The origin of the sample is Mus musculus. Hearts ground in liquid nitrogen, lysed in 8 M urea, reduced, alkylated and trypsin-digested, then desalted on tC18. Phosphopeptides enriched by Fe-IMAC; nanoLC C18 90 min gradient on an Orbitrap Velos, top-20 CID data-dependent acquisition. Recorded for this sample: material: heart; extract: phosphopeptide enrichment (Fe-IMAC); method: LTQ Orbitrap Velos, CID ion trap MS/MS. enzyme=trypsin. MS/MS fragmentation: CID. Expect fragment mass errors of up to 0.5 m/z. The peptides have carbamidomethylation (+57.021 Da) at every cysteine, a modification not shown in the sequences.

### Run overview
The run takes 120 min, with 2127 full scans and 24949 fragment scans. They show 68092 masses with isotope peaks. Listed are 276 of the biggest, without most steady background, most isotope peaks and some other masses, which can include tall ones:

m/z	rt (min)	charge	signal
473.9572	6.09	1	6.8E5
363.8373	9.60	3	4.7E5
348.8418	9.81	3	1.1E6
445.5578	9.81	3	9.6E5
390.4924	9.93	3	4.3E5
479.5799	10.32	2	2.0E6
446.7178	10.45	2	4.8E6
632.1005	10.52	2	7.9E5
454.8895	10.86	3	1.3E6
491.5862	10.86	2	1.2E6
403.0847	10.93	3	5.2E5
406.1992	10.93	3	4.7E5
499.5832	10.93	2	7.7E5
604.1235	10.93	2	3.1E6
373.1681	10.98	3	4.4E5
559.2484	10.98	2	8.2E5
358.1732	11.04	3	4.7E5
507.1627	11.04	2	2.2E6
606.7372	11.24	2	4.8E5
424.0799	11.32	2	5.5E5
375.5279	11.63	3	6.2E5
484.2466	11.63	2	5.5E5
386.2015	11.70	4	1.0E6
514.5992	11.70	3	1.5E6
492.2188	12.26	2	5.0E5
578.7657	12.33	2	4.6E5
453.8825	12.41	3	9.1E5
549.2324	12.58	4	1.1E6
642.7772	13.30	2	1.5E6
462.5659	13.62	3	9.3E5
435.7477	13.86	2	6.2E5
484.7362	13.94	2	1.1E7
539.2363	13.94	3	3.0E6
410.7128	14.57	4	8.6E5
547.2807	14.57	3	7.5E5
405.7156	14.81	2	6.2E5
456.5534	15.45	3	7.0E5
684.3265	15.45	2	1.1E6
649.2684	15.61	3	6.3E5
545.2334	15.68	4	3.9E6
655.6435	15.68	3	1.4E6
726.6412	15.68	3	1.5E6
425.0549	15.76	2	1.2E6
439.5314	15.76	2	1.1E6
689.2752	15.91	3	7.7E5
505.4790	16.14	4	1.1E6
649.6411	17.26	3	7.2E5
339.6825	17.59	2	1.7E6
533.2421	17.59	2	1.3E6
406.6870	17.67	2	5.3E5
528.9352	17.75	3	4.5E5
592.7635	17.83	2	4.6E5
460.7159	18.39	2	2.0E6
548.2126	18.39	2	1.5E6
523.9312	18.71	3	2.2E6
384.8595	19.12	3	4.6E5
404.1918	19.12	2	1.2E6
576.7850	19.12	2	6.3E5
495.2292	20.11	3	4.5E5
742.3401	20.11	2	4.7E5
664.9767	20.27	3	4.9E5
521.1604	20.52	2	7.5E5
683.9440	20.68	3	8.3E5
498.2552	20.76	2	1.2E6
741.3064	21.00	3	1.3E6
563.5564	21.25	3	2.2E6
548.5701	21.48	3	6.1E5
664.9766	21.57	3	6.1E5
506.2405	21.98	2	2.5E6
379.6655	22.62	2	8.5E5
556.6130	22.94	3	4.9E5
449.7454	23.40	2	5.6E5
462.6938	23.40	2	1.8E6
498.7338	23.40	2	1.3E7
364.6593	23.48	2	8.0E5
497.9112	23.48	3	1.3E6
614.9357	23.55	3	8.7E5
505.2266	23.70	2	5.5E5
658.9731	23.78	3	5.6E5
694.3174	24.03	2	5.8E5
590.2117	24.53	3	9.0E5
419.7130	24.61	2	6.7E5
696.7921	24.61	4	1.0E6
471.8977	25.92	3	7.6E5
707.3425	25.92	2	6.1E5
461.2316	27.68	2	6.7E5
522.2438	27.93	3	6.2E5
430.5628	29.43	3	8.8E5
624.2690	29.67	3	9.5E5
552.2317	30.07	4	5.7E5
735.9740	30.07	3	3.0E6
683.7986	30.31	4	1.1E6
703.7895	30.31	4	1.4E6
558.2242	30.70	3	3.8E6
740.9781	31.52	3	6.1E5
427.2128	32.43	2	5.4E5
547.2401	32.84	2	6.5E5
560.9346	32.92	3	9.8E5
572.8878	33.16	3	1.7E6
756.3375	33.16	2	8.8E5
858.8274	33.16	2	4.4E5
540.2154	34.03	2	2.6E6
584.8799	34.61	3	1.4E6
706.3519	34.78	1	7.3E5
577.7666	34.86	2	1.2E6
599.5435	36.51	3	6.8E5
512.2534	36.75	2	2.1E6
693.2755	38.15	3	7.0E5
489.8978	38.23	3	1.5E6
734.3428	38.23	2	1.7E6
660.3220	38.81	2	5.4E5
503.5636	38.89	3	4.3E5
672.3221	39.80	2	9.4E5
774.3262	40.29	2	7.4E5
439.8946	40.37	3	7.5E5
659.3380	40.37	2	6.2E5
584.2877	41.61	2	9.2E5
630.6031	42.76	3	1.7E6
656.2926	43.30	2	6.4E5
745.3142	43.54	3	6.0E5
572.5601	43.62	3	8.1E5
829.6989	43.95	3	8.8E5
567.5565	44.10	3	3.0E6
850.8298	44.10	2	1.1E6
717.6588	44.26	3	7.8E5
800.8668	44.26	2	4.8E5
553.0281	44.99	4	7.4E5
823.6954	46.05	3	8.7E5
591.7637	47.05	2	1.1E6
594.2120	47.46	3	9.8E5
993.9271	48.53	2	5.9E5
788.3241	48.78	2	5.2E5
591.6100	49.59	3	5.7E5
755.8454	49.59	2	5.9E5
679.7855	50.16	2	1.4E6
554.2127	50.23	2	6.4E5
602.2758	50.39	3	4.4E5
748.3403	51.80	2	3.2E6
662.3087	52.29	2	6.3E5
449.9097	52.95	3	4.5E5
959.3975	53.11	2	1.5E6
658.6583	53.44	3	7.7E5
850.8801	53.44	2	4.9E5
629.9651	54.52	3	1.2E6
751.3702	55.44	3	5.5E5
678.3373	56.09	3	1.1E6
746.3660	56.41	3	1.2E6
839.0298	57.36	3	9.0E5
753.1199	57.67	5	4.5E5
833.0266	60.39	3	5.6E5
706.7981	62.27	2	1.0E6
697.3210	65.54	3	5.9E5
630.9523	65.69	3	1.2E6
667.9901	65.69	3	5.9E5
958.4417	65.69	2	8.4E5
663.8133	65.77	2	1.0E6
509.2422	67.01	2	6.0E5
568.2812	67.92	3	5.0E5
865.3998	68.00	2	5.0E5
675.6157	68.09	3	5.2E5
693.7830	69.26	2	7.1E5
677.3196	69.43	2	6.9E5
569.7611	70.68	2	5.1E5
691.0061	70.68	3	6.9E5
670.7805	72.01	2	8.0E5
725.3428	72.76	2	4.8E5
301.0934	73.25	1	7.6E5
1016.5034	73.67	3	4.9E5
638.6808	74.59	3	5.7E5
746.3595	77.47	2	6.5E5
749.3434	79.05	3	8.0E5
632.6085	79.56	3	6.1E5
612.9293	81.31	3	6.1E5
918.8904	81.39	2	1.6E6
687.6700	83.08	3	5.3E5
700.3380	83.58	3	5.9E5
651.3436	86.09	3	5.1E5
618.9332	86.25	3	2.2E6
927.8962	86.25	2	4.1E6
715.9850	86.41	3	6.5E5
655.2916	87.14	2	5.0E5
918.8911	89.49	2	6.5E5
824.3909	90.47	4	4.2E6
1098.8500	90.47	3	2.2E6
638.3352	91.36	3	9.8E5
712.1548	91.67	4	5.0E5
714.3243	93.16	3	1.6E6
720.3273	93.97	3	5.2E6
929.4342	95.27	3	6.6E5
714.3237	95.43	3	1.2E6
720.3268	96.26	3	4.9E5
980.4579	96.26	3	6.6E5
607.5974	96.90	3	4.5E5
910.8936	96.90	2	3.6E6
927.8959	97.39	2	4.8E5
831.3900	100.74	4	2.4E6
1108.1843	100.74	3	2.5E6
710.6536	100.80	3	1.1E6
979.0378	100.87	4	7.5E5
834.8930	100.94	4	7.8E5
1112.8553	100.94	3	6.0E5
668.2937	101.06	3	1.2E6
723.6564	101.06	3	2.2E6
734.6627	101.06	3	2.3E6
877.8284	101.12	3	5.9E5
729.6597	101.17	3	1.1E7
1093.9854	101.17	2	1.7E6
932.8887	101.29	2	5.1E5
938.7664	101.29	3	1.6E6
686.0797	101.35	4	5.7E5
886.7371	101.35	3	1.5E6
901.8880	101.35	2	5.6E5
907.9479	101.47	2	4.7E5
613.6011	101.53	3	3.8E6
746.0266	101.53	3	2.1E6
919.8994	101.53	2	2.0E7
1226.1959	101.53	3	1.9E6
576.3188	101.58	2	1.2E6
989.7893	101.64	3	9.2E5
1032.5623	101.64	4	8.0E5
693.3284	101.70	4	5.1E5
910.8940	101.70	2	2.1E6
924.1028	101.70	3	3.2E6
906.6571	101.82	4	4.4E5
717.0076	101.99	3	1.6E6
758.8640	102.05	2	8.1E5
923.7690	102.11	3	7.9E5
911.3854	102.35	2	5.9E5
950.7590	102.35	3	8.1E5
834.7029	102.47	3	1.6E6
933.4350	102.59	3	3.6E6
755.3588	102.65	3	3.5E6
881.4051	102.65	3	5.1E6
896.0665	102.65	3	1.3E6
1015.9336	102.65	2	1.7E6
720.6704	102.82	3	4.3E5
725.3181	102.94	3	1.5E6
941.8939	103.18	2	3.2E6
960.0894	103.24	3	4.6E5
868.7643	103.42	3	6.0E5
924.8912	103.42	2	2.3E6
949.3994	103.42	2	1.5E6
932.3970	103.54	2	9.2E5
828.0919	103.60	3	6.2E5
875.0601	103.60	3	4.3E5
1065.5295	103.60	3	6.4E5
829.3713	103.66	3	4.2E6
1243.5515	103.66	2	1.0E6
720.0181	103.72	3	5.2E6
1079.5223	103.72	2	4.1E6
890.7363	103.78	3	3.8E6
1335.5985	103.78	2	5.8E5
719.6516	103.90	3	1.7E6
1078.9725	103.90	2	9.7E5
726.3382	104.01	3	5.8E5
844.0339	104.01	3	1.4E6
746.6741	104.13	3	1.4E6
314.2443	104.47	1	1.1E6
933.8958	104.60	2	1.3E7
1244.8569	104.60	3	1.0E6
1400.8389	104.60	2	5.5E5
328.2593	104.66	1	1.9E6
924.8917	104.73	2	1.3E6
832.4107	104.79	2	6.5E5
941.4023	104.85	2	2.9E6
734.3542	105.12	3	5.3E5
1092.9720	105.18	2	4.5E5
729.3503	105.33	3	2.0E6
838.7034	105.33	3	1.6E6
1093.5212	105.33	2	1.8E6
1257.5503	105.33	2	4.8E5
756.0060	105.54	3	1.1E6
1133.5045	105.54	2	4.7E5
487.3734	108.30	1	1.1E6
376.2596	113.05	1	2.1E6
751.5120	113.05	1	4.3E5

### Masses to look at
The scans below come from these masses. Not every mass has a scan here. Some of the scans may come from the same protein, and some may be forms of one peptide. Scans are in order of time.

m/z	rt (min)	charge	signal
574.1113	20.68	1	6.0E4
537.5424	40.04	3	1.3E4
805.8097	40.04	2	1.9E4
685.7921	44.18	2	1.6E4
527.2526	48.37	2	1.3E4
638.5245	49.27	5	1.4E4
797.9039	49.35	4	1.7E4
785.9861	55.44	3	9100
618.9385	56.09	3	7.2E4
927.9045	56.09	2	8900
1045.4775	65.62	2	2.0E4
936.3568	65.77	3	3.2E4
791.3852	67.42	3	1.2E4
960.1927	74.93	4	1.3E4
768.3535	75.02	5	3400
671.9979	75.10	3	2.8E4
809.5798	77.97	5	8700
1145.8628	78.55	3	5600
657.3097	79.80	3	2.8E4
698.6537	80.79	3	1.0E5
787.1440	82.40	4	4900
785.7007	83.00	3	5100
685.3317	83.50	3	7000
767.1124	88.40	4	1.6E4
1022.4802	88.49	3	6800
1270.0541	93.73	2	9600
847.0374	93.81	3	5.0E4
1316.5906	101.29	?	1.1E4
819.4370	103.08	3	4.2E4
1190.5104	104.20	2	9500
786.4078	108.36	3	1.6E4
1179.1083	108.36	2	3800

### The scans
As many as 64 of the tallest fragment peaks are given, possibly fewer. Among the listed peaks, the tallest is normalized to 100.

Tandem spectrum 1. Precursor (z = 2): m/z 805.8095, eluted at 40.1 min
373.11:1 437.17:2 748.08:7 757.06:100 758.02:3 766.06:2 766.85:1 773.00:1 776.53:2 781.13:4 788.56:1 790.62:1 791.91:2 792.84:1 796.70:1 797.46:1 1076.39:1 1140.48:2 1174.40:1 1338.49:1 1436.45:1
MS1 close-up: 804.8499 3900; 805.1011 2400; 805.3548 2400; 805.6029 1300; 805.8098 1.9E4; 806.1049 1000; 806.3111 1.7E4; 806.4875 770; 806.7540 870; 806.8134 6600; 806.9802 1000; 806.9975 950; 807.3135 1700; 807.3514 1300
Peak assignments:
437.17  y3 +FDR
1140.48  y10
1174.40  b10
373.11  b3-H3PO4
1076.39  b10-H3PO4
1338.49  b12-H3PO4
757.06  prec-H3PO4++
Best hit: RFS(+79.97)SGGEEEDFDR
Reliability: 0.85
Alternative assignments: RFSS(+79.97)GGEEEDFDR [0.05]
The peaks do not settle the modification site.
Protein: Actin-binding LIM protein 3 (Ablim3, Q69ZX8)

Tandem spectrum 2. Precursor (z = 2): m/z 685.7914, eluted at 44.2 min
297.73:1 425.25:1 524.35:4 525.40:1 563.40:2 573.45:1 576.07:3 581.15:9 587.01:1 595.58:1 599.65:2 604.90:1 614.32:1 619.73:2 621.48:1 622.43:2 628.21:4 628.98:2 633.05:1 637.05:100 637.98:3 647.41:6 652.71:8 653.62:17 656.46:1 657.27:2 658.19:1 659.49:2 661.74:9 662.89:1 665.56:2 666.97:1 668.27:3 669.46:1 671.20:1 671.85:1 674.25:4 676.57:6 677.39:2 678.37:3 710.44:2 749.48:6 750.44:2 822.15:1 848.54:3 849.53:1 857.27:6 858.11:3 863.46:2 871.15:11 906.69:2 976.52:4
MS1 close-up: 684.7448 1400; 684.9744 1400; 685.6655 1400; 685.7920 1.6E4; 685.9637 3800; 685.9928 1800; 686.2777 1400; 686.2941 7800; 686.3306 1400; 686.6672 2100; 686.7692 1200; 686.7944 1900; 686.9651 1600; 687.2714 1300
Peak assignments:
563.40  y4
678.37  y5 +D
749.48  y6 +A
848.54  y7 +V
976.52  y8 +Q
425.25  b5-H3PO4
524.35  b6-H3PO4
710.44  b8-H3PO4
637.05  prec-H3PO4++
525.40  b6-H3PO4 M+1
750.44  y6 M+1
849.53  y7 M+1
Best hit: AS(+79.97)GVQVADEVCR
Reliability: 0.90
Protein: Destrin (Dstn, Q9R0P5)

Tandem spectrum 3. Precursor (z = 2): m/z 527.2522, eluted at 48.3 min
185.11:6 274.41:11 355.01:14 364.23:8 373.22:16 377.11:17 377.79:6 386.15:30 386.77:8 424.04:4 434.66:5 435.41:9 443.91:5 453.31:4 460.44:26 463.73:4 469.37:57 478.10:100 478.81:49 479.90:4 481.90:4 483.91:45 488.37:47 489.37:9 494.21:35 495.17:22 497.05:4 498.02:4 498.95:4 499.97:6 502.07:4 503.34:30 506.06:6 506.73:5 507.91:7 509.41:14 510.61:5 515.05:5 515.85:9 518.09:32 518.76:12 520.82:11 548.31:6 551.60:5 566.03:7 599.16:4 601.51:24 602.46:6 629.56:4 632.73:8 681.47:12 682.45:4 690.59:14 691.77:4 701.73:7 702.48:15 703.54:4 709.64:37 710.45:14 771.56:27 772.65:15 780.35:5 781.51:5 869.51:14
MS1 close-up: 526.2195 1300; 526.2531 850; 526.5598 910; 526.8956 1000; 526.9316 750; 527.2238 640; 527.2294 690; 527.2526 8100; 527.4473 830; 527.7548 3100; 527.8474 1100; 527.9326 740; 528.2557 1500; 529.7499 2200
Peak assignments:
274.41  y2 +VR
373.22  y3 +V
488.37  y4 +D
601.51  y5 +I
702.48  y6 +T
869.51  y7 +S(+79.97)
483.91  y8++ +P
185.11  b2 +SP
453.31  b4 +S(+79.97)T
681.47  b6 +ID
780.35  b7 +V
771.56  y7-H3PO4
548.31  b5-H2O
682.45  b7-H3PO4
781.51  b8-H3PO4
478.10  prec-H3PO4++
518.09  prec-H2O++
489.37  y4 M+1
602.46  y5 M+1
703.54  y6 M+1
772.65  y7-H3PO4 M+1
Best hit: SPS(+79.97)TIDVVR
Reliability: 0.98
Protein: Xin actin-binding repeat-containing protein 1 (Xirp1, O70373)

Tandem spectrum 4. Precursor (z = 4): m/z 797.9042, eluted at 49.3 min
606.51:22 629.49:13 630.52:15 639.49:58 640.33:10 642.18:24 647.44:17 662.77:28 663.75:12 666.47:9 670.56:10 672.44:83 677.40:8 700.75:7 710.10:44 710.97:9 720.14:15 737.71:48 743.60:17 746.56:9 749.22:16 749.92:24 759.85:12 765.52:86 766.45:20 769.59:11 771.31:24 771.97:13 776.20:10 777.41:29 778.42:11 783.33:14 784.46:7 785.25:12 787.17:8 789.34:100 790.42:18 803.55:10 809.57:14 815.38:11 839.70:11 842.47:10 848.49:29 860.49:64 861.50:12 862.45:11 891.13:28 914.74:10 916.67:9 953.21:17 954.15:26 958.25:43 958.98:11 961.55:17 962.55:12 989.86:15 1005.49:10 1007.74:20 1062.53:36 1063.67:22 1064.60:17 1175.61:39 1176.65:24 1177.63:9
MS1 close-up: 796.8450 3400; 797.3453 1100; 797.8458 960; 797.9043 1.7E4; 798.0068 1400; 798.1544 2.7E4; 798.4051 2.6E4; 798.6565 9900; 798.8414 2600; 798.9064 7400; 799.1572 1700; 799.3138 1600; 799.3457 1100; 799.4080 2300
Peak assignments:
647.44  y6
746.56  y7 +V
803.55  y8 +G
860.49  y9 +G
961.55  y10 +T
1062.53  y11 +T
1175.61  y12 +L
954.15  y19++
989.86  y20++ +A
606.51  b11++
670.56  b13++ +AG
958.25  b18++
1007.74  b19++ +V
672.44  b19+++
710.10  b20+++ +L
861.50  y9 M+1
962.55  y10 M+1
1063.67  y11 M+1
1176.65  y12 M+1
Best hit: GPEENKEQAEVAGVKPNHVLTTGGVQADASR
Reliability: 0.99
Protein: Myosin light chain kinase 3 (Mylk3, Q3UIZ8)

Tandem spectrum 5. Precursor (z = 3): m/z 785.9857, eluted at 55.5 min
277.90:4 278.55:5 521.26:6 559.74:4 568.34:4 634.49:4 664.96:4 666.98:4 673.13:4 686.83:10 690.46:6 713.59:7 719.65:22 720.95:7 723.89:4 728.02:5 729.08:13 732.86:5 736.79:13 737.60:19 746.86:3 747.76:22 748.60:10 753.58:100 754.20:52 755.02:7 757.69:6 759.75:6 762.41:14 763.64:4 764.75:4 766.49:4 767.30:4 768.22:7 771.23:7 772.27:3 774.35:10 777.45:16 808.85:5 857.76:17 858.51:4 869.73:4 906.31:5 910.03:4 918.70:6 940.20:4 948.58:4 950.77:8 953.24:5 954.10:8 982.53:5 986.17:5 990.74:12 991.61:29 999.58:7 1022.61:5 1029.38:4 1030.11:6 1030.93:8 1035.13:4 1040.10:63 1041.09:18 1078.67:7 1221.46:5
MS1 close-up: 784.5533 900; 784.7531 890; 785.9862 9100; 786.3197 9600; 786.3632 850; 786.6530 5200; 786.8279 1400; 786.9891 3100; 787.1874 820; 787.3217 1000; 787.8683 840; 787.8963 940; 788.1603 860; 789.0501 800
Peak assignments:
521.26  y5
762.41  y7 +KL
568.34  y10++ +EED
754.20  y13++ +ENE
906.31  y15++ +HS(+79.97)
999.58  y16++ +W
1035.13  y17++ +A
1078.67  y18++ +S
719.65  y18+++
1221.46  b10
954.10  b16++
982.53  b17++ +G
1040.10  b18++ +D
737.60  b19+++ +M
857.76  y15-H3PO4++
986.17  y17-H3PO4++
686.83  y18-H3PO4+++
753.58  prec-H3PO4+++
Best hit: AESAWHS(+79.97)ENEEEDKLAGDMK
Reliability: 0.98
Protein: Nucleosome assembly protein 1-like 4 (Nap1l4, Q78ZA7)

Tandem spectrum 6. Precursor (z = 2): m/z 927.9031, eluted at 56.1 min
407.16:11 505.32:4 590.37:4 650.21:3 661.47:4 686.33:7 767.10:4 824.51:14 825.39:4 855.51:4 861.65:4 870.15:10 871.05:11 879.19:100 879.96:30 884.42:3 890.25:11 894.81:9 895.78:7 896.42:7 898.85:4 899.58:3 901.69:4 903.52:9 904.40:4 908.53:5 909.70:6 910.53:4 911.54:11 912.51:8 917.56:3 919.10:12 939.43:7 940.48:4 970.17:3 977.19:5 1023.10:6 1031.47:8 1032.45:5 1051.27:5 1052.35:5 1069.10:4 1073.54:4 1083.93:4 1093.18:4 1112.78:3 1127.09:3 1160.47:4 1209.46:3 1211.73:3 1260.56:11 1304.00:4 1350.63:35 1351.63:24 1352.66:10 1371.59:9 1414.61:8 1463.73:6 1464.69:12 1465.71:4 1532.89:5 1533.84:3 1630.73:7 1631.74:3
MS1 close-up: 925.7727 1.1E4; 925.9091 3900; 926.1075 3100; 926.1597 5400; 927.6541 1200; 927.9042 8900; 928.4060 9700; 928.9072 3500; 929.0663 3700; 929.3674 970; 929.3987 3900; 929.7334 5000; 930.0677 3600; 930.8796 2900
Peak assignments:
590.37  y5
661.47  y6 +A
824.51  y7 +Y
939.43  y8 +D
1350.63  y12
1463.73  y13 +L
1630.73  y14 +S(+79.97)
884.42  y15++ +H
505.32  b4
1031.47  b9
1464.69  b13
1532.89  y14-H3PO4
407.16  b4-H3PO4
879.19  prec-H3PO4++
919.10  prec-H2O++
825.39  y7 M+1
940.48  y8 M+1
1032.45  b9 M+1
1351.63  y12 M+1
1465.71  b13 M+1
1533.84  y14-H3PO4 M+1
1631.74  y14 M+1
Best hit: SHS(+79.97)LPNSLDYAQASER
Reliability: 0.85
Alternative assignments: S(+79.97)HSLPNSLDYAQASER [0.10]
The peaks do not settle the modification site.
Protein: Regulator of microtubule dynamics protein 3 (Rmdn3, Q3UJU9)

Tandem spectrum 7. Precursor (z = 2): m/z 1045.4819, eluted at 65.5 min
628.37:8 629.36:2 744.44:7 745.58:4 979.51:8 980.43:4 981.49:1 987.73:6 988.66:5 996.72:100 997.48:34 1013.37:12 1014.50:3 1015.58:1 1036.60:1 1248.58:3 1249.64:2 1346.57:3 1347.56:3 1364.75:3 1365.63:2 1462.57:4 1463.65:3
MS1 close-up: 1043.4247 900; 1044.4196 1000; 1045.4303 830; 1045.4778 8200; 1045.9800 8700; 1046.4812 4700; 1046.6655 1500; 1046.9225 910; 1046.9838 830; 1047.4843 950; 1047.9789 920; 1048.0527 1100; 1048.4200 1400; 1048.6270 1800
Peak assignments:
744.44  y7
1013.37  y10 +PGD
1462.57  y14
628.37  b5
1346.57  b12
1364.75  y14-H3PO4
979.51  b9-H3PO4
1248.58  b12-H3PO4
996.72  prec-H3PO4++
629.36  b5 M+1
745.58  y7 M+1
980.43  b9-H3PO4 M+1
1014.50  y10 M+1
1249.64  b12-H3PO4 M+1
1463.65  y14 M+1
Best hit: GWLRDPNAS(+79.97)PGDAGEQAIR
Reliability: 0.60
Protein: Vinculin (Vcl, Q64727), if the peptide is right

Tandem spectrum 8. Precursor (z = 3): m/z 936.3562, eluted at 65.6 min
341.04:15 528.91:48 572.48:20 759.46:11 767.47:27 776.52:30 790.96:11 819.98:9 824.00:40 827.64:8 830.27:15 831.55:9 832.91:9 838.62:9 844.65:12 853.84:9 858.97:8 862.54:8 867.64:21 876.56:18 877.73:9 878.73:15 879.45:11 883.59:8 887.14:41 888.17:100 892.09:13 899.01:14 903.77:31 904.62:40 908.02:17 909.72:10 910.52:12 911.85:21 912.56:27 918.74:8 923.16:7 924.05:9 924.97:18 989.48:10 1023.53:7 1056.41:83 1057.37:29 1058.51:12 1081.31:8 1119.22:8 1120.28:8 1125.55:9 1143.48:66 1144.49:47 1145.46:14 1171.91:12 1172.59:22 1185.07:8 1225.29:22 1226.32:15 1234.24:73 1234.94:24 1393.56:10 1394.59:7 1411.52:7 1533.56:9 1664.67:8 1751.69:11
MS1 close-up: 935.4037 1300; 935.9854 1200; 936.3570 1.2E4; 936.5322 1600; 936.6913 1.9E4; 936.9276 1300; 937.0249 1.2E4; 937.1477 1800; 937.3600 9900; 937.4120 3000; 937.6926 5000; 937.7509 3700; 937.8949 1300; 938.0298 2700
Peak assignments:
759.46  y5
830.27  y6 +A
1056.41  y8 +PE
528.91  y8++
1143.48  y9 +S
572.48  y9++
844.65  y14++
909.72  y15++ +M
1234.24  y21++
341.04  b4
776.52  b15++
1664.67  b16 +L
832.91  b16++
1751.69  b17 +S
876.56  b17++
924.97  b18++ +P
1533.56  b15-H2O
767.47  b15-H2O++
824.00  b16-H2O++
827.64  b17-H3PO4++
989.48  b19++ or b10
903.77  prec-H3PO4+++
1057.37  y8 M+1
1144.49  y9 M+1
Best hit: GGPEPPAS(+79.97)SEMDDNSLSPEACYECK
Reliability: 0.60
Alternative assignments: GGPEPPASS(+79.97)EMDDNSLSPEACYECK [0.30]
The peaks do not settle the modification site.
Protein: Fibrillin-1 (Fbn1, Q61554)

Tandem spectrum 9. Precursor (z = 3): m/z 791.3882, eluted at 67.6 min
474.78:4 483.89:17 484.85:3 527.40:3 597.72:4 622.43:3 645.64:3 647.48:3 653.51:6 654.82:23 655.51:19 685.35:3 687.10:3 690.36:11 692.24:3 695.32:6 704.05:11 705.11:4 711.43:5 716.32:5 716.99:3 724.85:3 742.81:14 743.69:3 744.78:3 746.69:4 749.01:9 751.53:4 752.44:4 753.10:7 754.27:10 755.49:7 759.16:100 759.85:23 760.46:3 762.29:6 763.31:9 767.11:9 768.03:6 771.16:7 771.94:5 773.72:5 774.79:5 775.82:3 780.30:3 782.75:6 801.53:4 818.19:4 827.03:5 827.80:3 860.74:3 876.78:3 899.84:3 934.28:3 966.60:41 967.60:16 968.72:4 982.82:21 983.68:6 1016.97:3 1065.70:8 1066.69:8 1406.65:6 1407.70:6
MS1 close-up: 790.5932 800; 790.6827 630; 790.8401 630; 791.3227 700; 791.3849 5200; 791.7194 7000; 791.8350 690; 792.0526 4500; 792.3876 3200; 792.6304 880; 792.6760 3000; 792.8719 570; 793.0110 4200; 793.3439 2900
Peak assignments:
653.51  y6
966.60  y9 +PDT
1065.70  y10 +V
827.03  y15++
876.78  y16++ +V
934.28  y17++ +D
982.82  y18++ +P
749.01  y20+++ +IS(+79.97)
1406.65  b13
704.05  b13++
752.44  b14++ +P
622.43  b7-H3PO4
751.53  b8-H3PO4
483.89  y9++ or b10-H3PO4++
754.27  y7 or y14-NH3++
759.16  prec-H3PO4+++
967.60  y9 M+1
1407.70  b13 M+1
Best hit: GAIS(+79.97)PDVESQDKVPDTPPAQLK
Reliability: 0.99
Protein: FH1/FH2 domain-containing protein 3 (Fhod3, Q76LL6)

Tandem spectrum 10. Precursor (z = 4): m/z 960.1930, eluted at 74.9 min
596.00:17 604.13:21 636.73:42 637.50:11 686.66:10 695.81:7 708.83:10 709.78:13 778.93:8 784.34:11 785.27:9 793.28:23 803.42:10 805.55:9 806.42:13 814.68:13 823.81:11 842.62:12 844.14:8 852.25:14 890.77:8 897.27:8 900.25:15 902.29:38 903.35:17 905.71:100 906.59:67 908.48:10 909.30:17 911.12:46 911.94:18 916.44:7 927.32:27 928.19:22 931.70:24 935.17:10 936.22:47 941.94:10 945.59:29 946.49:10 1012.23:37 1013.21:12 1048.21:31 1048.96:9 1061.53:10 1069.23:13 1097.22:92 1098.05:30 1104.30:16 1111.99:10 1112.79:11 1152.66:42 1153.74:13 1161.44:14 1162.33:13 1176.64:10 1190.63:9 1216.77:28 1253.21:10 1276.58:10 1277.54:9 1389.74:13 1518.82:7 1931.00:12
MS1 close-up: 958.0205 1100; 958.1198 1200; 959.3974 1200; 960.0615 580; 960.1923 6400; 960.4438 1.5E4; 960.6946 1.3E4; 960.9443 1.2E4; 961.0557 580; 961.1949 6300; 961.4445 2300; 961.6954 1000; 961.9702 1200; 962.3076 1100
Peak assignments:
793.28  y8
908.48  y9 +D
1190.63  y12 +PGK
596.00  y12++
708.83  y14++ +PE
636.73  y19+++
1012.23  y20++ +D
1097.22  y22++ +GI
803.42  b6
902.29  b7 +V
1161.44  b10 +GTT
1276.58  b11 +D
695.81  b12++ +L
852.25  b15++ +QQG
1931.00  b17 +ID
945.59  y19-H2O++
1048.21  y22-H3PO4++
905.71  y18++ or y19-H3PO4++
1389.74  y27++ or b12
903.35  b7 M+1
1162.33  b10 M+1
1277.54  b11 M+1
Best hit: DWRDETVGTTDLQQGIDPGAVS(+79.97)PEPGKDHAAQGPGR
Reliability: 0.90
Protein: Myosin light chain kinase 3 (Mylk3, Q3UIZ8)

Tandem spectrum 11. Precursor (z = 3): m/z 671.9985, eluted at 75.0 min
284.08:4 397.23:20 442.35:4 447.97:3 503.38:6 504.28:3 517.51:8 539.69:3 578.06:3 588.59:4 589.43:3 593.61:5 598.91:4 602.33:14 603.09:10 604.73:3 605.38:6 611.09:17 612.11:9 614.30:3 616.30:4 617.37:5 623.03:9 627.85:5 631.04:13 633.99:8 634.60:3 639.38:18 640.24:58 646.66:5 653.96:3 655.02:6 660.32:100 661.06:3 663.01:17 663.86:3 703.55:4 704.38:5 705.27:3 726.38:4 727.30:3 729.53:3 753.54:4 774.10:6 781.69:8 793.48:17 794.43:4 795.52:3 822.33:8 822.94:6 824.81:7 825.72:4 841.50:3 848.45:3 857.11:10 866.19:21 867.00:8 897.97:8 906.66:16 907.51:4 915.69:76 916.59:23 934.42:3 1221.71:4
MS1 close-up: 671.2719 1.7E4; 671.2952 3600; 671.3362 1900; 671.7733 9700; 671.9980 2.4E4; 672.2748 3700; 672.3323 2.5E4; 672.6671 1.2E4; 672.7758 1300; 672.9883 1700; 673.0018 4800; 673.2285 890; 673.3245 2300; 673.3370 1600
Peak assignments:
793.48  y7
397.23  y7++
866.19  y16++
915.69  y17++ +V
284.08  b3 +AIV
517.51  b10++
1221.71  b12 +ST
660.32  b13++ +P
703.55  b14++ +S
623.03  y12-H2O++
857.11  y16-H2O++
906.66  y17-H2O++
602.33  b12-H2O++
611.09  b12++ or y17+++
639.38  prec-H3PO4+++
794.43  y7 M+1
Best hit: AIVSPFHSPPSTPSS(+79.97)PGIR
Reliability: 0.90
Alternative assignments: AIVSPFHSPPSTPS(+79.97)SPGIR [0.05]
The peaks do not settle the modification site.
Protein: CapZ-interacting protein (Rcsd1, Q3UZA1)

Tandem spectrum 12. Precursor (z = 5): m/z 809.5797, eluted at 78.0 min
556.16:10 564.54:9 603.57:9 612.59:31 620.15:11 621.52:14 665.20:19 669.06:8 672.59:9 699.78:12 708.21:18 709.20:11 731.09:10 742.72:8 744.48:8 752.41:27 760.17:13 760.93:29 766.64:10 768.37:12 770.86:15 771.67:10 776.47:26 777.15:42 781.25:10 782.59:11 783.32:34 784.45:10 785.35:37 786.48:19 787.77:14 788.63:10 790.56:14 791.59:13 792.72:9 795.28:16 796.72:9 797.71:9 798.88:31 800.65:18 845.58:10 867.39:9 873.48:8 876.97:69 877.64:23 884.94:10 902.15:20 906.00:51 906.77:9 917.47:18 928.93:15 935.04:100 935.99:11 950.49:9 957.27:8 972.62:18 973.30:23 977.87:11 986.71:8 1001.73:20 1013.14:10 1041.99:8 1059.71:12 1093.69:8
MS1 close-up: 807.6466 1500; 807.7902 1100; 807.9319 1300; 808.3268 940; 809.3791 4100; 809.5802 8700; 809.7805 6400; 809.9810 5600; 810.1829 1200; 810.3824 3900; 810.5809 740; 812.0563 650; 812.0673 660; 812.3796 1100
Peak assignments:
876.97  y22+++
906.00  y23+++ +S
935.04  y24+++ +S
867.39  b8
621.52  b12++
Best hit: RPPSQSLTSSSLSSPDIFDSPS(+79.97)PEEDKEEHISLAHR as its M+1 isotope
Reliability: 0.20
Alternative assignments: RPPSQSLTSSSLSSPDIFDSPSPEEDKEEHIS(+79.97)LAHR as its M+1 isotope [0.10]; RPPSQSLTSSSLSSPDIFDS(+79.97)PSPEEDKEEHISLAHR as its M+1 isotope [0.10]; RPPSQSLTSSSLSS(+79.97)PDIFDSPSPEEDKEEHISLAHR as its M+1 isotope [0.05]
The peaks do not settle the modification site.
Protein: SH3 domain-containing kinase-binding protein 1 (Sh3kbp1, Q8R550), if the peptide is right

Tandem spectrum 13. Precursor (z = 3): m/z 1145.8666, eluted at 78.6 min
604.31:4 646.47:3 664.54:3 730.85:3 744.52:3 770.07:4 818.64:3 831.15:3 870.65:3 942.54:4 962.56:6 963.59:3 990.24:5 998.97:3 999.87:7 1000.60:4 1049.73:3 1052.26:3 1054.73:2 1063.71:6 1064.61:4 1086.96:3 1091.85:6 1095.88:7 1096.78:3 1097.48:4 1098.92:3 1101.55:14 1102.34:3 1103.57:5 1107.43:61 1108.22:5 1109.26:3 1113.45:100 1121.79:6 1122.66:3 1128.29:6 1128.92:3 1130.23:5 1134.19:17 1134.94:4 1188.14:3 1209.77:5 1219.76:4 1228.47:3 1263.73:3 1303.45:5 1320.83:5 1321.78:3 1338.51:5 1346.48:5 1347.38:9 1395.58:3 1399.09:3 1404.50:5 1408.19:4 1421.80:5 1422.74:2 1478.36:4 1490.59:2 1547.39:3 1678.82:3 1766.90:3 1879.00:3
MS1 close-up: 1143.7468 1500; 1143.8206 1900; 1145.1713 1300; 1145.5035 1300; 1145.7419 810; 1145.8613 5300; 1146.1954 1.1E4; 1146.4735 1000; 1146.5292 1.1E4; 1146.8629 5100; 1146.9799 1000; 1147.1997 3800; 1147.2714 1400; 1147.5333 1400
Peak assignments:
604.31  y6
818.64  y8 +TL
962.56  y10 +GS
1063.71  y11 +T
1263.73  y13 +SL
1320.83  y14 +G
1421.80  y15 +T
1678.82  y18 +GSL
1879.00  y20 +LS
1052.26  y22++ +HS
1303.45  y27++
1404.50  y29++ +DS
744.52  b6
646.47  b6-H3PO4
1490.59  b31-H3PO4++
1113.45  prec-H3PO4+++
963.59  y10 M+1
1064.61  y11 M+1
1321.78  y14 M+1
1422.74  y15 M+1
Best hit: ARS(+79.97)SFDSSTAENHSLSGSLTGSLTGSTLSSASPR
Reliability: 0.40
Alternative assignments: ARSS(+79.97)FDSSTAENHSLSGSLTGSLTGSTLSSASPR [0.35]; ARSSFDS(+79.97)STAENHSLSGSLTGSLTGSTLSSASPR [0.05]
The peaks do not settle the modification site.
Protein: 5'-AMP-activated protein kinase catalytic subunit alpha-2 (Prkaa2, Q8BRK8)

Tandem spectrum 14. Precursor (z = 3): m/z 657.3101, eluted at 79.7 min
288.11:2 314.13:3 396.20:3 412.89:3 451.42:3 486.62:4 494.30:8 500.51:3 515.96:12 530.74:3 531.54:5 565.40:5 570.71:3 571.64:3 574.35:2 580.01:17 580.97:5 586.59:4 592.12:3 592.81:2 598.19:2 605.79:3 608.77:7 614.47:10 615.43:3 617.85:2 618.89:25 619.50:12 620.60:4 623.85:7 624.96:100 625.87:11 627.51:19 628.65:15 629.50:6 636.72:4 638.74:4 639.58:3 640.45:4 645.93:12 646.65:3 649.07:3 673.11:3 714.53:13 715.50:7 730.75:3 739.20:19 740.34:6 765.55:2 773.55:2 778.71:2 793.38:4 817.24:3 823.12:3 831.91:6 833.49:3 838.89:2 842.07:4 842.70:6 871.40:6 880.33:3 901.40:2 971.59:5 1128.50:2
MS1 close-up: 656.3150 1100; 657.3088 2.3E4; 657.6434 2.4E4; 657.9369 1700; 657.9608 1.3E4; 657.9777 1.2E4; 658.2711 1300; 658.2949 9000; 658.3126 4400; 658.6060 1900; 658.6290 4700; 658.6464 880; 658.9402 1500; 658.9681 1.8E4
Peak assignments:
627.51  y5
714.53  y6 +S
971.59  y8 +EQ
739.20  y12++
494.30  b4
871.40  b7 +PS(+79.97)I
1128.50  b9 +QE
842.07  b14++
574.35  b5-NH3
773.55  b7-H3PO4
451.42  b8-H3PO4++
515.96  b9-H3PO4++
580.01  b10-H3PO4++
624.96  prec-H3PO4+++
715.50  y6 M+1
Best hit: LGS(+79.97)RPS(+79.97)IQEQSPLELR
Reliability: 0.99
Protein: Xin actin-binding repeat-containing protein 1 (Xirp1, O70373)

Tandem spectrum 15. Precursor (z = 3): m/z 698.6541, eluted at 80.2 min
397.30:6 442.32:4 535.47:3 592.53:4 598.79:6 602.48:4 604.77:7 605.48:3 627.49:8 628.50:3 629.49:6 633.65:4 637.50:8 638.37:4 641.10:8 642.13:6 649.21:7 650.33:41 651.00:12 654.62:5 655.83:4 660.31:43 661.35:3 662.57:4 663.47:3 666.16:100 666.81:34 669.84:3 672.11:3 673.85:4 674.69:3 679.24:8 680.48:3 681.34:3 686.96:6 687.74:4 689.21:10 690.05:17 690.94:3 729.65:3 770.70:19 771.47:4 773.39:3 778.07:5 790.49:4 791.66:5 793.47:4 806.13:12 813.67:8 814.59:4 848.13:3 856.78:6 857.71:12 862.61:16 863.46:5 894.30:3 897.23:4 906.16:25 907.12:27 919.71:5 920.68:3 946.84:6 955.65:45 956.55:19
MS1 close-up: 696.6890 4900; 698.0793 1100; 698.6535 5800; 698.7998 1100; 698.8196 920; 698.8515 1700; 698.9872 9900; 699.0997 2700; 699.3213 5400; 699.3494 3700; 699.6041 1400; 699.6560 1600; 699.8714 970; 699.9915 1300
Against scan 11, this peptide measures about 79.97 Da heavier. Recurring here: scan 11's y7. Shifted by that mass, divided by the ion's charge: scan 11's y16++ to 906.16, y17++ to 955.65.
Peak assignments:
793.47  y7
862.61  y15++
906.16  y16++ +S
955.65  y17++ +V
637.50  y17+++
679.24  y6-NH3
602.48  b12-H3PO4++
651.00  b13-H3PO4++
778.07  b15-H3PO4++
813.67  y15-H3PO4++ or y14++
666.16  prec-H3PO4+++
Best hit: AIVSPFHS(+79.97)PPSTPSS(+79.97)PGIR
Reliability: 0.70
Alternative assignments: AIVSPFHS(+79.97)PPSTPS(+79.97)SPGIR [0.10]; AIVS(+79.97)PFHSPPSTPSS(+79.97)PGIR [0.10]; AIVSPFHSPPS(+79.97)TPSS(+79.97)PGIR [0.05]
The peaks do not settle the modification site.
Protein: CapZ-interacting protein (Rcsd1, Q3UZA1)

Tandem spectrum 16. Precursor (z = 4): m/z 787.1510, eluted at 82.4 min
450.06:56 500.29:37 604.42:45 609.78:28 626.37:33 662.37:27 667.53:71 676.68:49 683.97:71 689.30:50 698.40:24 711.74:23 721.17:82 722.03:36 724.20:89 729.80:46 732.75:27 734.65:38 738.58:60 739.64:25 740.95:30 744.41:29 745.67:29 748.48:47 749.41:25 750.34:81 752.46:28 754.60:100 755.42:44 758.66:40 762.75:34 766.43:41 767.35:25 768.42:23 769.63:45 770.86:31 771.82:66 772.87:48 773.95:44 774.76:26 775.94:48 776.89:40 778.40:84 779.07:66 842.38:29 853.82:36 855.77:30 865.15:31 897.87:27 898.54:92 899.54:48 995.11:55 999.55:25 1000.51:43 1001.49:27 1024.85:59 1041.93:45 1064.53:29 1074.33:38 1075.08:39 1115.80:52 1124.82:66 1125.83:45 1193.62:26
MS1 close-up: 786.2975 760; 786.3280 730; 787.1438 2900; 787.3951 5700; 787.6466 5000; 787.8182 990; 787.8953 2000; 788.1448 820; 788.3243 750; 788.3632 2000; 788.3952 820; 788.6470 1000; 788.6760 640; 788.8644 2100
Peak assignments:
744.41  y6
898.54  y8 +PG
999.55  y9 +T
897.87  y16++
1041.93  y19++ +EGT
689.30  b6
1064.53  b9 +VYL
1193.62  b10 +E
853.82  b15++
1024.85  b18++ +PNM
1074.33  b19++ +V
1124.82  b20++ +T
732.75  y20+++ or b13++
899.54  y8 M+1
Best hit: (+27.99)-ALSDHHVYLEGTLLKPNMVTPGHACTQK
Reliability: 0.35
Protein: Fructose-bisphosphate aldolase A (Aldoa, P05064), if the peptide is right

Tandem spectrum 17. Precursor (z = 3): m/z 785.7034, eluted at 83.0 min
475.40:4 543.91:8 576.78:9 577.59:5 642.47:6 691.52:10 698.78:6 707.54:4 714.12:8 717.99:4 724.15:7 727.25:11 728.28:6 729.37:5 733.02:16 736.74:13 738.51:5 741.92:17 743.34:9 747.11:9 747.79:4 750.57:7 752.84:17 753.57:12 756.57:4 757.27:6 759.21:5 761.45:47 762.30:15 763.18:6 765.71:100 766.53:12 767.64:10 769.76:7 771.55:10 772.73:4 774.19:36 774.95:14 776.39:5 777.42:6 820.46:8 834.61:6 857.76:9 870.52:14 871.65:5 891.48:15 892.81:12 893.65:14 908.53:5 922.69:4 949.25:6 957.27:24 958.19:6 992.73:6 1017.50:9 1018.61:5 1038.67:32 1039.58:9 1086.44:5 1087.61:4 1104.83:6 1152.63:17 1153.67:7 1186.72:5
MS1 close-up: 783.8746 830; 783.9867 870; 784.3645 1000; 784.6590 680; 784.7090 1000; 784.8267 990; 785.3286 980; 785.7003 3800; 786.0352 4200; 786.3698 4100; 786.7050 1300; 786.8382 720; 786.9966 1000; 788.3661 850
Peak assignments:
475.40  y4
691.52  y6 +SE
820.46  y7 +E
891.48  y8 +A
1038.67  y9 +F
1152.63  y10 +N
576.78  y10++
857.76  y15++
957.27  y17++ +QA
642.47  b5
771.55  b6 +E
870.52  b7 +V
1017.50  b8 +F
733.02  b12++
743.34  y13++ or a6
772.73  b6 M+1
871.65  b7 M+1
1018.61  b8 M+1
1039.58  y9 M+1
1153.67  y10 M+1
Best hit: (+27.99)-NHYQAEVFSVNFAESEEAKK
Reliability: 0.80
Protein: Alpha-1-antitrypsin 1-4 (Serpina1d, Q00897) (or a close relative), if the peptide is right

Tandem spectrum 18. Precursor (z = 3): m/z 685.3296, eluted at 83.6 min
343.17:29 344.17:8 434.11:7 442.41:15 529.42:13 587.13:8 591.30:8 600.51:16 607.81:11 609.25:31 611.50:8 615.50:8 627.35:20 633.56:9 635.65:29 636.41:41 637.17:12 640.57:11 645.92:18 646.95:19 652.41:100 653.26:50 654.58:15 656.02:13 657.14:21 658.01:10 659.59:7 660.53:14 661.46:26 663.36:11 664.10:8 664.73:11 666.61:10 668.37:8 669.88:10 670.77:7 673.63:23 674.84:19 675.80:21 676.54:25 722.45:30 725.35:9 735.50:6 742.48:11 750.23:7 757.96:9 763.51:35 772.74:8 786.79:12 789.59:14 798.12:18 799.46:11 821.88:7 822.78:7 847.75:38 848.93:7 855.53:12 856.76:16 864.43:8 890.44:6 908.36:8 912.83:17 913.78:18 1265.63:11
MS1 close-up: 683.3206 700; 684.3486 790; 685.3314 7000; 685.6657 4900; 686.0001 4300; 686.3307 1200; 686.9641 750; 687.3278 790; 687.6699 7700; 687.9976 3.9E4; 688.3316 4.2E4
Peak assignments:
343.17  y3 +PAR
442.41  y4 +V
529.42  y5 +S
789.59  y7 +PY
600.51  y10++ +QS(+79.97)D
657.14  y11++ +L
722.45  y12++ +M
786.79  y13++ +Q
821.88  y14++ +A
611.50  b6
742.48  b7 +M
855.53  b8 +L
1265.63  b11 +QS(+79.97)D
633.56  b11++
763.51  b13++ +PY
607.81  y11-H3PO4++
772.74  y14-H3PO4++
725.35  b7-NH3
757.96  b14-H3PO4++
847.75  b15-H2O++
652.41  prec-H3PO4+++
Best hit: LVQAAQMLQS(+79.97)DPYSVPAR
Reliability: 0.95
Protein: Vinculin (Vcl, Q64727)

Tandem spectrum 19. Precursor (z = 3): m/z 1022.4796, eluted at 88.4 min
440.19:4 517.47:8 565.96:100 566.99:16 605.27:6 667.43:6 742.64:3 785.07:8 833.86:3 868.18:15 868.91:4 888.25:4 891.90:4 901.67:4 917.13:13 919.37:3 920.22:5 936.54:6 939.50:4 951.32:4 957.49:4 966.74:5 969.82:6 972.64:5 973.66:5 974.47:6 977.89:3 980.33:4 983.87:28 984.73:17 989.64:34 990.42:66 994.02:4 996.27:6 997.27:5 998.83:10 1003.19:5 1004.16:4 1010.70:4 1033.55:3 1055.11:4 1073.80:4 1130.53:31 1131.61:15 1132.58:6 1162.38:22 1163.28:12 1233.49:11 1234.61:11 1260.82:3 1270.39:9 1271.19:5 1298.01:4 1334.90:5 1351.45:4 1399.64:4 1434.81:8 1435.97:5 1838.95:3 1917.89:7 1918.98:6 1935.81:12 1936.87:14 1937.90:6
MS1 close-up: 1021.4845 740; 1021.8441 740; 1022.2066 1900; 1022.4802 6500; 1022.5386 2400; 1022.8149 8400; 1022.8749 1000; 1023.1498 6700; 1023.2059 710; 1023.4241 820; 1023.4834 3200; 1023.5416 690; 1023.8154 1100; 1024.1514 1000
Peak assignments:
440.19  y3 +HQR
667.43  y5 +VQ
936.54  y8 +GPD
1033.55  y9 +P
1130.53  y10 +P
565.96  y10++
785.07  y14++
917.13  y16++ +PS(+79.97)
1298.01  y22++
1233.49  b10
1935.81  b16
1399.64  b12-H3PO4
1917.89  b16-H2O
868.18  y16-H3PO4++ or y15++
989.64  prec-H3PO4+++
1131.61  y10 M+1
1918.98  b16-H2O M+1
1936.87  b16 M+1
Best hit: EIEVDEKDFQPS(+79.97)PDLIPPGPDVQHQR
Reliability: 0.90
Protein: Xin actin-binding repeat-containing protein 1 (Xirp1, O70373)

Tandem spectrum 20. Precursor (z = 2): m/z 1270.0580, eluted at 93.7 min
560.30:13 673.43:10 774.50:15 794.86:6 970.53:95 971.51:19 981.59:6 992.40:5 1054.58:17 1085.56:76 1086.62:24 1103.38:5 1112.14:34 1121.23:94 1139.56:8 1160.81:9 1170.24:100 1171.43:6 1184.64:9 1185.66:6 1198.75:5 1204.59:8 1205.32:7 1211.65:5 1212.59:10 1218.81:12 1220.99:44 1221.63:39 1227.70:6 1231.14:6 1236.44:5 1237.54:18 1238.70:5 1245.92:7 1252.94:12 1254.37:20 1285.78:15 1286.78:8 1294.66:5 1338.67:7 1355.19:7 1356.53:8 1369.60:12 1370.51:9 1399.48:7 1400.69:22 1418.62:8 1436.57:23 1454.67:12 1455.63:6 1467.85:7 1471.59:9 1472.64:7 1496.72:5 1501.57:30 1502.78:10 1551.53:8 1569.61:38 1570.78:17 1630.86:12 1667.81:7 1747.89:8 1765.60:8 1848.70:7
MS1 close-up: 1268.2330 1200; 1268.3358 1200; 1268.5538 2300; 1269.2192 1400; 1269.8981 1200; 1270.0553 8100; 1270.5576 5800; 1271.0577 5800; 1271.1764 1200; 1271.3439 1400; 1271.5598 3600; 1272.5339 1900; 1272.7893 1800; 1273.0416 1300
Peak assignments:
560.30  y4
673.43  y5 +L
774.50  y6 +T
970.53  y8 +PV
1085.56  y9 +D
1184.64  y10 +V
1285.78  y11 +T
1400.69  y12 +D
1501.57  y13 +T
1630.86  y14 +E
992.40  y17++ +S(+79.97)GE
1170.24  y20++ +PEE
1139.56  b10
1254.37  b11 +D
1454.67  b13 +TV
1569.61  b14 +D
1765.60  b16 +PV
1236.44  b11-H2O
1356.53  b13-H3PO4
1436.57  b13-H2O
1471.59  b14-H3PO4
1551.53  b14-H2O
1667.81  b16-H3PO4
1747.89  b16-H2O
1848.70  b17-H2O
1121.23  y20-H3PO4++ or b10-H2O
1220.99  prec-H3PO4++
971.51  y8 M+1
1086.62  y9 M+1
1185.66  y10 M+1
1286.78  y11 M+1
1455.63  b13 M+1
1472.64  b14-H3PO4 M+1
1570.78  b14 M+1
Best hit: SLPEES(+79.97)GEETDTVDPVTLYSYK
Reliability: 0.98
Protein: Inter-alpha-trypsin inhibitor heavy chain H2 (Itih2, Q61703)

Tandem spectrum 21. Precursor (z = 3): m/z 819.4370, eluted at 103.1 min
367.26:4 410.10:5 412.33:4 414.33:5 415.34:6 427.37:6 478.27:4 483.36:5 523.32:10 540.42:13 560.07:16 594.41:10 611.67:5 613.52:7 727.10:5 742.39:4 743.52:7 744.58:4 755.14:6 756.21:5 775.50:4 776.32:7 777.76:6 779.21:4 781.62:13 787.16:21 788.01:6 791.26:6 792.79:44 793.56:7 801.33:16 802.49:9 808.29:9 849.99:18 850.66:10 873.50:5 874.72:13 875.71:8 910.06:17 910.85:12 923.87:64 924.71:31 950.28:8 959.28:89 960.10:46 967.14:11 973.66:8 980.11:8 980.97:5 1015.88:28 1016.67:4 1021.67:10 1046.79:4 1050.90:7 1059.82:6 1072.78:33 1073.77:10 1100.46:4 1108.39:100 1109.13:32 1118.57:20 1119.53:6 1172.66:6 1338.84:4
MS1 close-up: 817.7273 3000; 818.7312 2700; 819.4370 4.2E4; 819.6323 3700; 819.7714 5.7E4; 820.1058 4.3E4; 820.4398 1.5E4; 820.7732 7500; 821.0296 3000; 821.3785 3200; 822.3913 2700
Peak assignments:
414.33  y4
1021.67  y10
1118.57  y11 +P
560.07  y11++
792.79  y16++
849.99  y17++ +D
923.87  y18++ +F
959.28  y19++ +A
1015.88  y20++ +L
1072.78  y21++ +N
1108.39  y22++ +A
427.37  b4
540.42  b5 +L
873.50  b8 +AFD
613.52  b12++
1338.84  b13 +L
743.52  y16-H3PO4++
801.33  y17-H3PO4++
874.72  y18-H3PO4++
910.06  y19-H3PO4++
594.41  b6-NH3
787.16  prec-H3PO4+++
1119.53  y11 M+1
Best hit: LQANLAFDPAALLPGAS(+79.97)PKSPGLK
Reliability: 0.65
Alternative assignments: LQANLAFDPAALLPGASPKS(+79.97)PGLK [0.25]
The peaks do not settle the modification site.
Protein: CapZ-interacting protein (Rcsd1, Q3UZA1)

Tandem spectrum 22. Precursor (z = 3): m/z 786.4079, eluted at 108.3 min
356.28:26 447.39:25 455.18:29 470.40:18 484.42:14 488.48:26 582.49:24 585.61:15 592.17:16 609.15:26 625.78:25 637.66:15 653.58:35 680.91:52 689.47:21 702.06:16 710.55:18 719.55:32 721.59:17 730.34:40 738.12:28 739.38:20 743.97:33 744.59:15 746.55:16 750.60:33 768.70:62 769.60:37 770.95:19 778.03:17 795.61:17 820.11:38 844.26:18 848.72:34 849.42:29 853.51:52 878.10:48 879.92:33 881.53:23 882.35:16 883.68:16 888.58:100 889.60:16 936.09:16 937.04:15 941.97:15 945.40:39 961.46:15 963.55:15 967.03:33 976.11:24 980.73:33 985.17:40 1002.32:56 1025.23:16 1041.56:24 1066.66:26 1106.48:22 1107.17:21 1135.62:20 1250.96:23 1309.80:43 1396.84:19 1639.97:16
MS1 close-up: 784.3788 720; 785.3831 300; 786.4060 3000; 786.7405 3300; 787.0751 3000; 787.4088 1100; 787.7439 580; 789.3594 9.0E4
Peak assignments:
719.55  y6
848.72  y7 +E
961.46  y8 +L
1135.62  y10 +SS
625.78  y11++ +N
689.47  y12++ +Q
795.61  y14++ +IV
888.58  y16++ +AD
945.40  y17++ +L
356.28  b3 +(+27.99)-VVE
582.49  b5 +LL
653.58  b6 +A
768.70  b7 +D
881.53  b8 +I
980.73  b9 +V
1309.80  b12 +QNS
1396.84  b13 +S
820.11  b15++ +LE
985.17  b18++ +DSQ
1041.56  b19++ +I
1106.48  b20++ +E
844.26  y15-H2O++
936.09  y17-H2O++
750.60  b7-H2O
746.55  b14-H2O++
976.11  b18-H2O++
769.60  b7 M+1
882.35  b8 M+1
Best hit: (+27.99)-VVELLADIVQNSSLEDSQIEK
Reliability: 0.85
Protein: Cytochrome b-c1 complex subunit 1, mitochondrial (Uqcrc1, Q9CZ13)

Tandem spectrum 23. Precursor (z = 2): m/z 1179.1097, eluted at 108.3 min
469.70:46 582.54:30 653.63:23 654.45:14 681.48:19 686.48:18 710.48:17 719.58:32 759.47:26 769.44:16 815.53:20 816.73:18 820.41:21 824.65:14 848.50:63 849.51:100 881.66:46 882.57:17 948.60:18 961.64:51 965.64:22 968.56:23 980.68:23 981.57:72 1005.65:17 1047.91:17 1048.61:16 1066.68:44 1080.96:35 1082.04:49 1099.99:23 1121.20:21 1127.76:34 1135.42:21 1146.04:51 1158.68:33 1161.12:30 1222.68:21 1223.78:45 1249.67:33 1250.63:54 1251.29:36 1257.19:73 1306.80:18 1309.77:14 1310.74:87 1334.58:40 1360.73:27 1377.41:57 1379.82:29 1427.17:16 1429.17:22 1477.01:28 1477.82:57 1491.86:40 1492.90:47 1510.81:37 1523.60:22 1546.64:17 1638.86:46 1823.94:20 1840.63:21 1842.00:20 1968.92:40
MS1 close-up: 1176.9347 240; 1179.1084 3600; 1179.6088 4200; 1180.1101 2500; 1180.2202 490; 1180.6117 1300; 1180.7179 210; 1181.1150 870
The same neutral mass as scan 22, in a different charge state and at about the same time. Shared peaks include scan 22's b6, b8, b9, b12, y6, y7, y8 and y10.
Peak assignments:
719.58  y6
848.50  y7 +E
961.64  y8 +L
1048.61  y9 +S
1135.42  y10 +S
1249.67  y11 +N
1377.41  y12 +Q
1477.01  y13 +V
582.54  b5
653.63  b6 +A
881.66  b8 +DI
980.68  b9 +V
1222.68  b11 +QN
1309.77  b12 +S
1638.86  b15 +SLE
1968.92  b18 +DSQ
1360.73  y12-NH3
1379.82  b13-NH3
1491.86  b14-H2O
1823.94  b17-NH3
882.57  b8 M+1
Best hit: (+27.99)-VVELLADIVQNSSLEDSQIEK
Reliability: 0.90
Protein: Cytochrome b-c1 complex subunit 1, mitochondrial (Uqcrc1, Q9CZ13)

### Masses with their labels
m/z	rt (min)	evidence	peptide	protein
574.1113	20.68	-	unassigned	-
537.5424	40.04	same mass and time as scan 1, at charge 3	RFS(+79.97)SGGEEEDFDR (site uncertain)	Ablim3
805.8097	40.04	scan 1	RFS(+79.97)SGGEEEDFDR (site uncertain)	Ablim3
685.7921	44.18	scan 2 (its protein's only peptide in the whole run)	AS(+79.97)GVQVADEVCR	Dstn (rests on one peptide)
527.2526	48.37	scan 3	SPS(+79.97)TIDVVR	Xirp1
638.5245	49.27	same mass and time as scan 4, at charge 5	GPEENKEQAEVAGVKPNHVLTTGGVQADASR	Mylk3
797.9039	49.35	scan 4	GPEENKEQAEVAGVKPNHVLTTGGVQADASR	Mylk3
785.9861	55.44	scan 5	AESAWHS(+79.97)ENEEEDKLAGDMK	Nap1l4
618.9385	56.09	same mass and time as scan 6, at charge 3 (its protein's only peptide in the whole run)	SHS(+79.97)LPNSLDYAQASER (site uncertain)	Rmdn3 (rests on one peptide)
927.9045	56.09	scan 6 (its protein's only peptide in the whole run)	SHS(+79.97)LPNSLDYAQASER (site uncertain)	Rmdn3 (rests on one peptide)
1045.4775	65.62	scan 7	GWLRDPNAS(+79.97)PGDAGEQAIR (uncertain)	Vcl, if the peptide is right
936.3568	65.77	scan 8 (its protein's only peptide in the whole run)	GGPEPPAS(+79.97)SEMDDNSLSPEACYECK (site uncertain)	Fbn1 (rests on one peptide)
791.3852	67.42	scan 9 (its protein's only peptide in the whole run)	GAIS(+79.97)PDVESQDKVPDTPPAQLK	Fhod3 (rests on one peptide)
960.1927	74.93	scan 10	DWRDETVGTTDLQQGIDPGAVS(+79.97)PEPGKDHAAQGPGR	Mylk3
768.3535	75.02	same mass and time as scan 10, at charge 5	DWRDETVGTTDLQQGIDPGAVS(+79.97)PEPGKDHAAQGPGR	Mylk3
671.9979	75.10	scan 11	AIVSPFHSPPSTPSS(+79.97)PGIR (site uncertain)	Rcsd1
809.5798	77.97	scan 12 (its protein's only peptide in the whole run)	RPPSQSLTSSSLSSPDIFDSPS(+79.97)PEEDKEEHISLAHR as its M+1 isotope (only a guess)	Sh3kbp1, if the peptide is right (rests on one peptide)
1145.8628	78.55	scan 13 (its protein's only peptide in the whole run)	ARS(+79.97)SFDSSTAENHSLSGSLTGSLTGSTLSSASPR (site uncertain)	Prkaa2 (rests on one peptide)
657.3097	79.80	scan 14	LGS(+79.97)RPS(+79.97)IQEQSPLELR	Xirp1
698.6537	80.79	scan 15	AIVSPFHS(+79.97)PPSTPSS(+79.97)PGIR (site uncertain)	Rcsd1
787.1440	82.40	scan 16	(+27.99)-ALSDHHVYLEGTLLKPNMVTPGHACTQK (only a guess)	Aldoa, if the peptide is right
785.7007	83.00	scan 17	(+27.99)-NHYQAEVFSVNFAESEEAKK (uncertain)	Serpina1d (or a close relative), if the peptide is right
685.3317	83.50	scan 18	LVQAAQMLQS(+79.97)DPYSVPAR	Vcl
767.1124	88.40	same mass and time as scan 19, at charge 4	EIEVDEKDFQPS(+79.97)PDLIPPGPDVQHQR	Xirp1
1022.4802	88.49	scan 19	EIEVDEKDFQPS(+79.97)PDLIPPGPDVQHQR	Xirp1
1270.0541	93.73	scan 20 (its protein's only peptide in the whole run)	SLPEES(+79.97)GEETDTVDPVTLYSYK	Itih2 (rests on one peptide)
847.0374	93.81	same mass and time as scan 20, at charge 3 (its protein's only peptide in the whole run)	SLPEES(+79.97)GEETDTVDPVTLYSYK	Itih2 (rests on one peptide)
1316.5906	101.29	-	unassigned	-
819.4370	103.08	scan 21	LQANLAFDPAALLPGAS(+79.97)PKSPGLK (site uncertain)	Rcsd1
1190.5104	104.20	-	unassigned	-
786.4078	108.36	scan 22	(+27.99)-VVELLADIVQNSSLEDSQIEK	Uqcrc1
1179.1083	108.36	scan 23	(+27.99)-VVELLADIVQNSSLEDSQIEK	Uqcrc1

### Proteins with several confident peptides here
- Scans 3, 14 and 19: 3 peptides of Xin actin-binding repeat-containing protein 1 (Xirp1, O70373). These scans cover residues 203-218, 321-346 and 531-539 of its 1129 residues.
- Scans 4 and 10: 2 peptides of Myosin light chain kinase 3 (Mylk3, Q3UIZ8). These scans cover residues 159-189 and 411-446 of its 795 residues.
- Scans 11, 15 and 21: 2 peptides of CapZ-interacting protein (Rcsd1, Q3UZA1). These scans cover residues 89-131 of its 412 residues.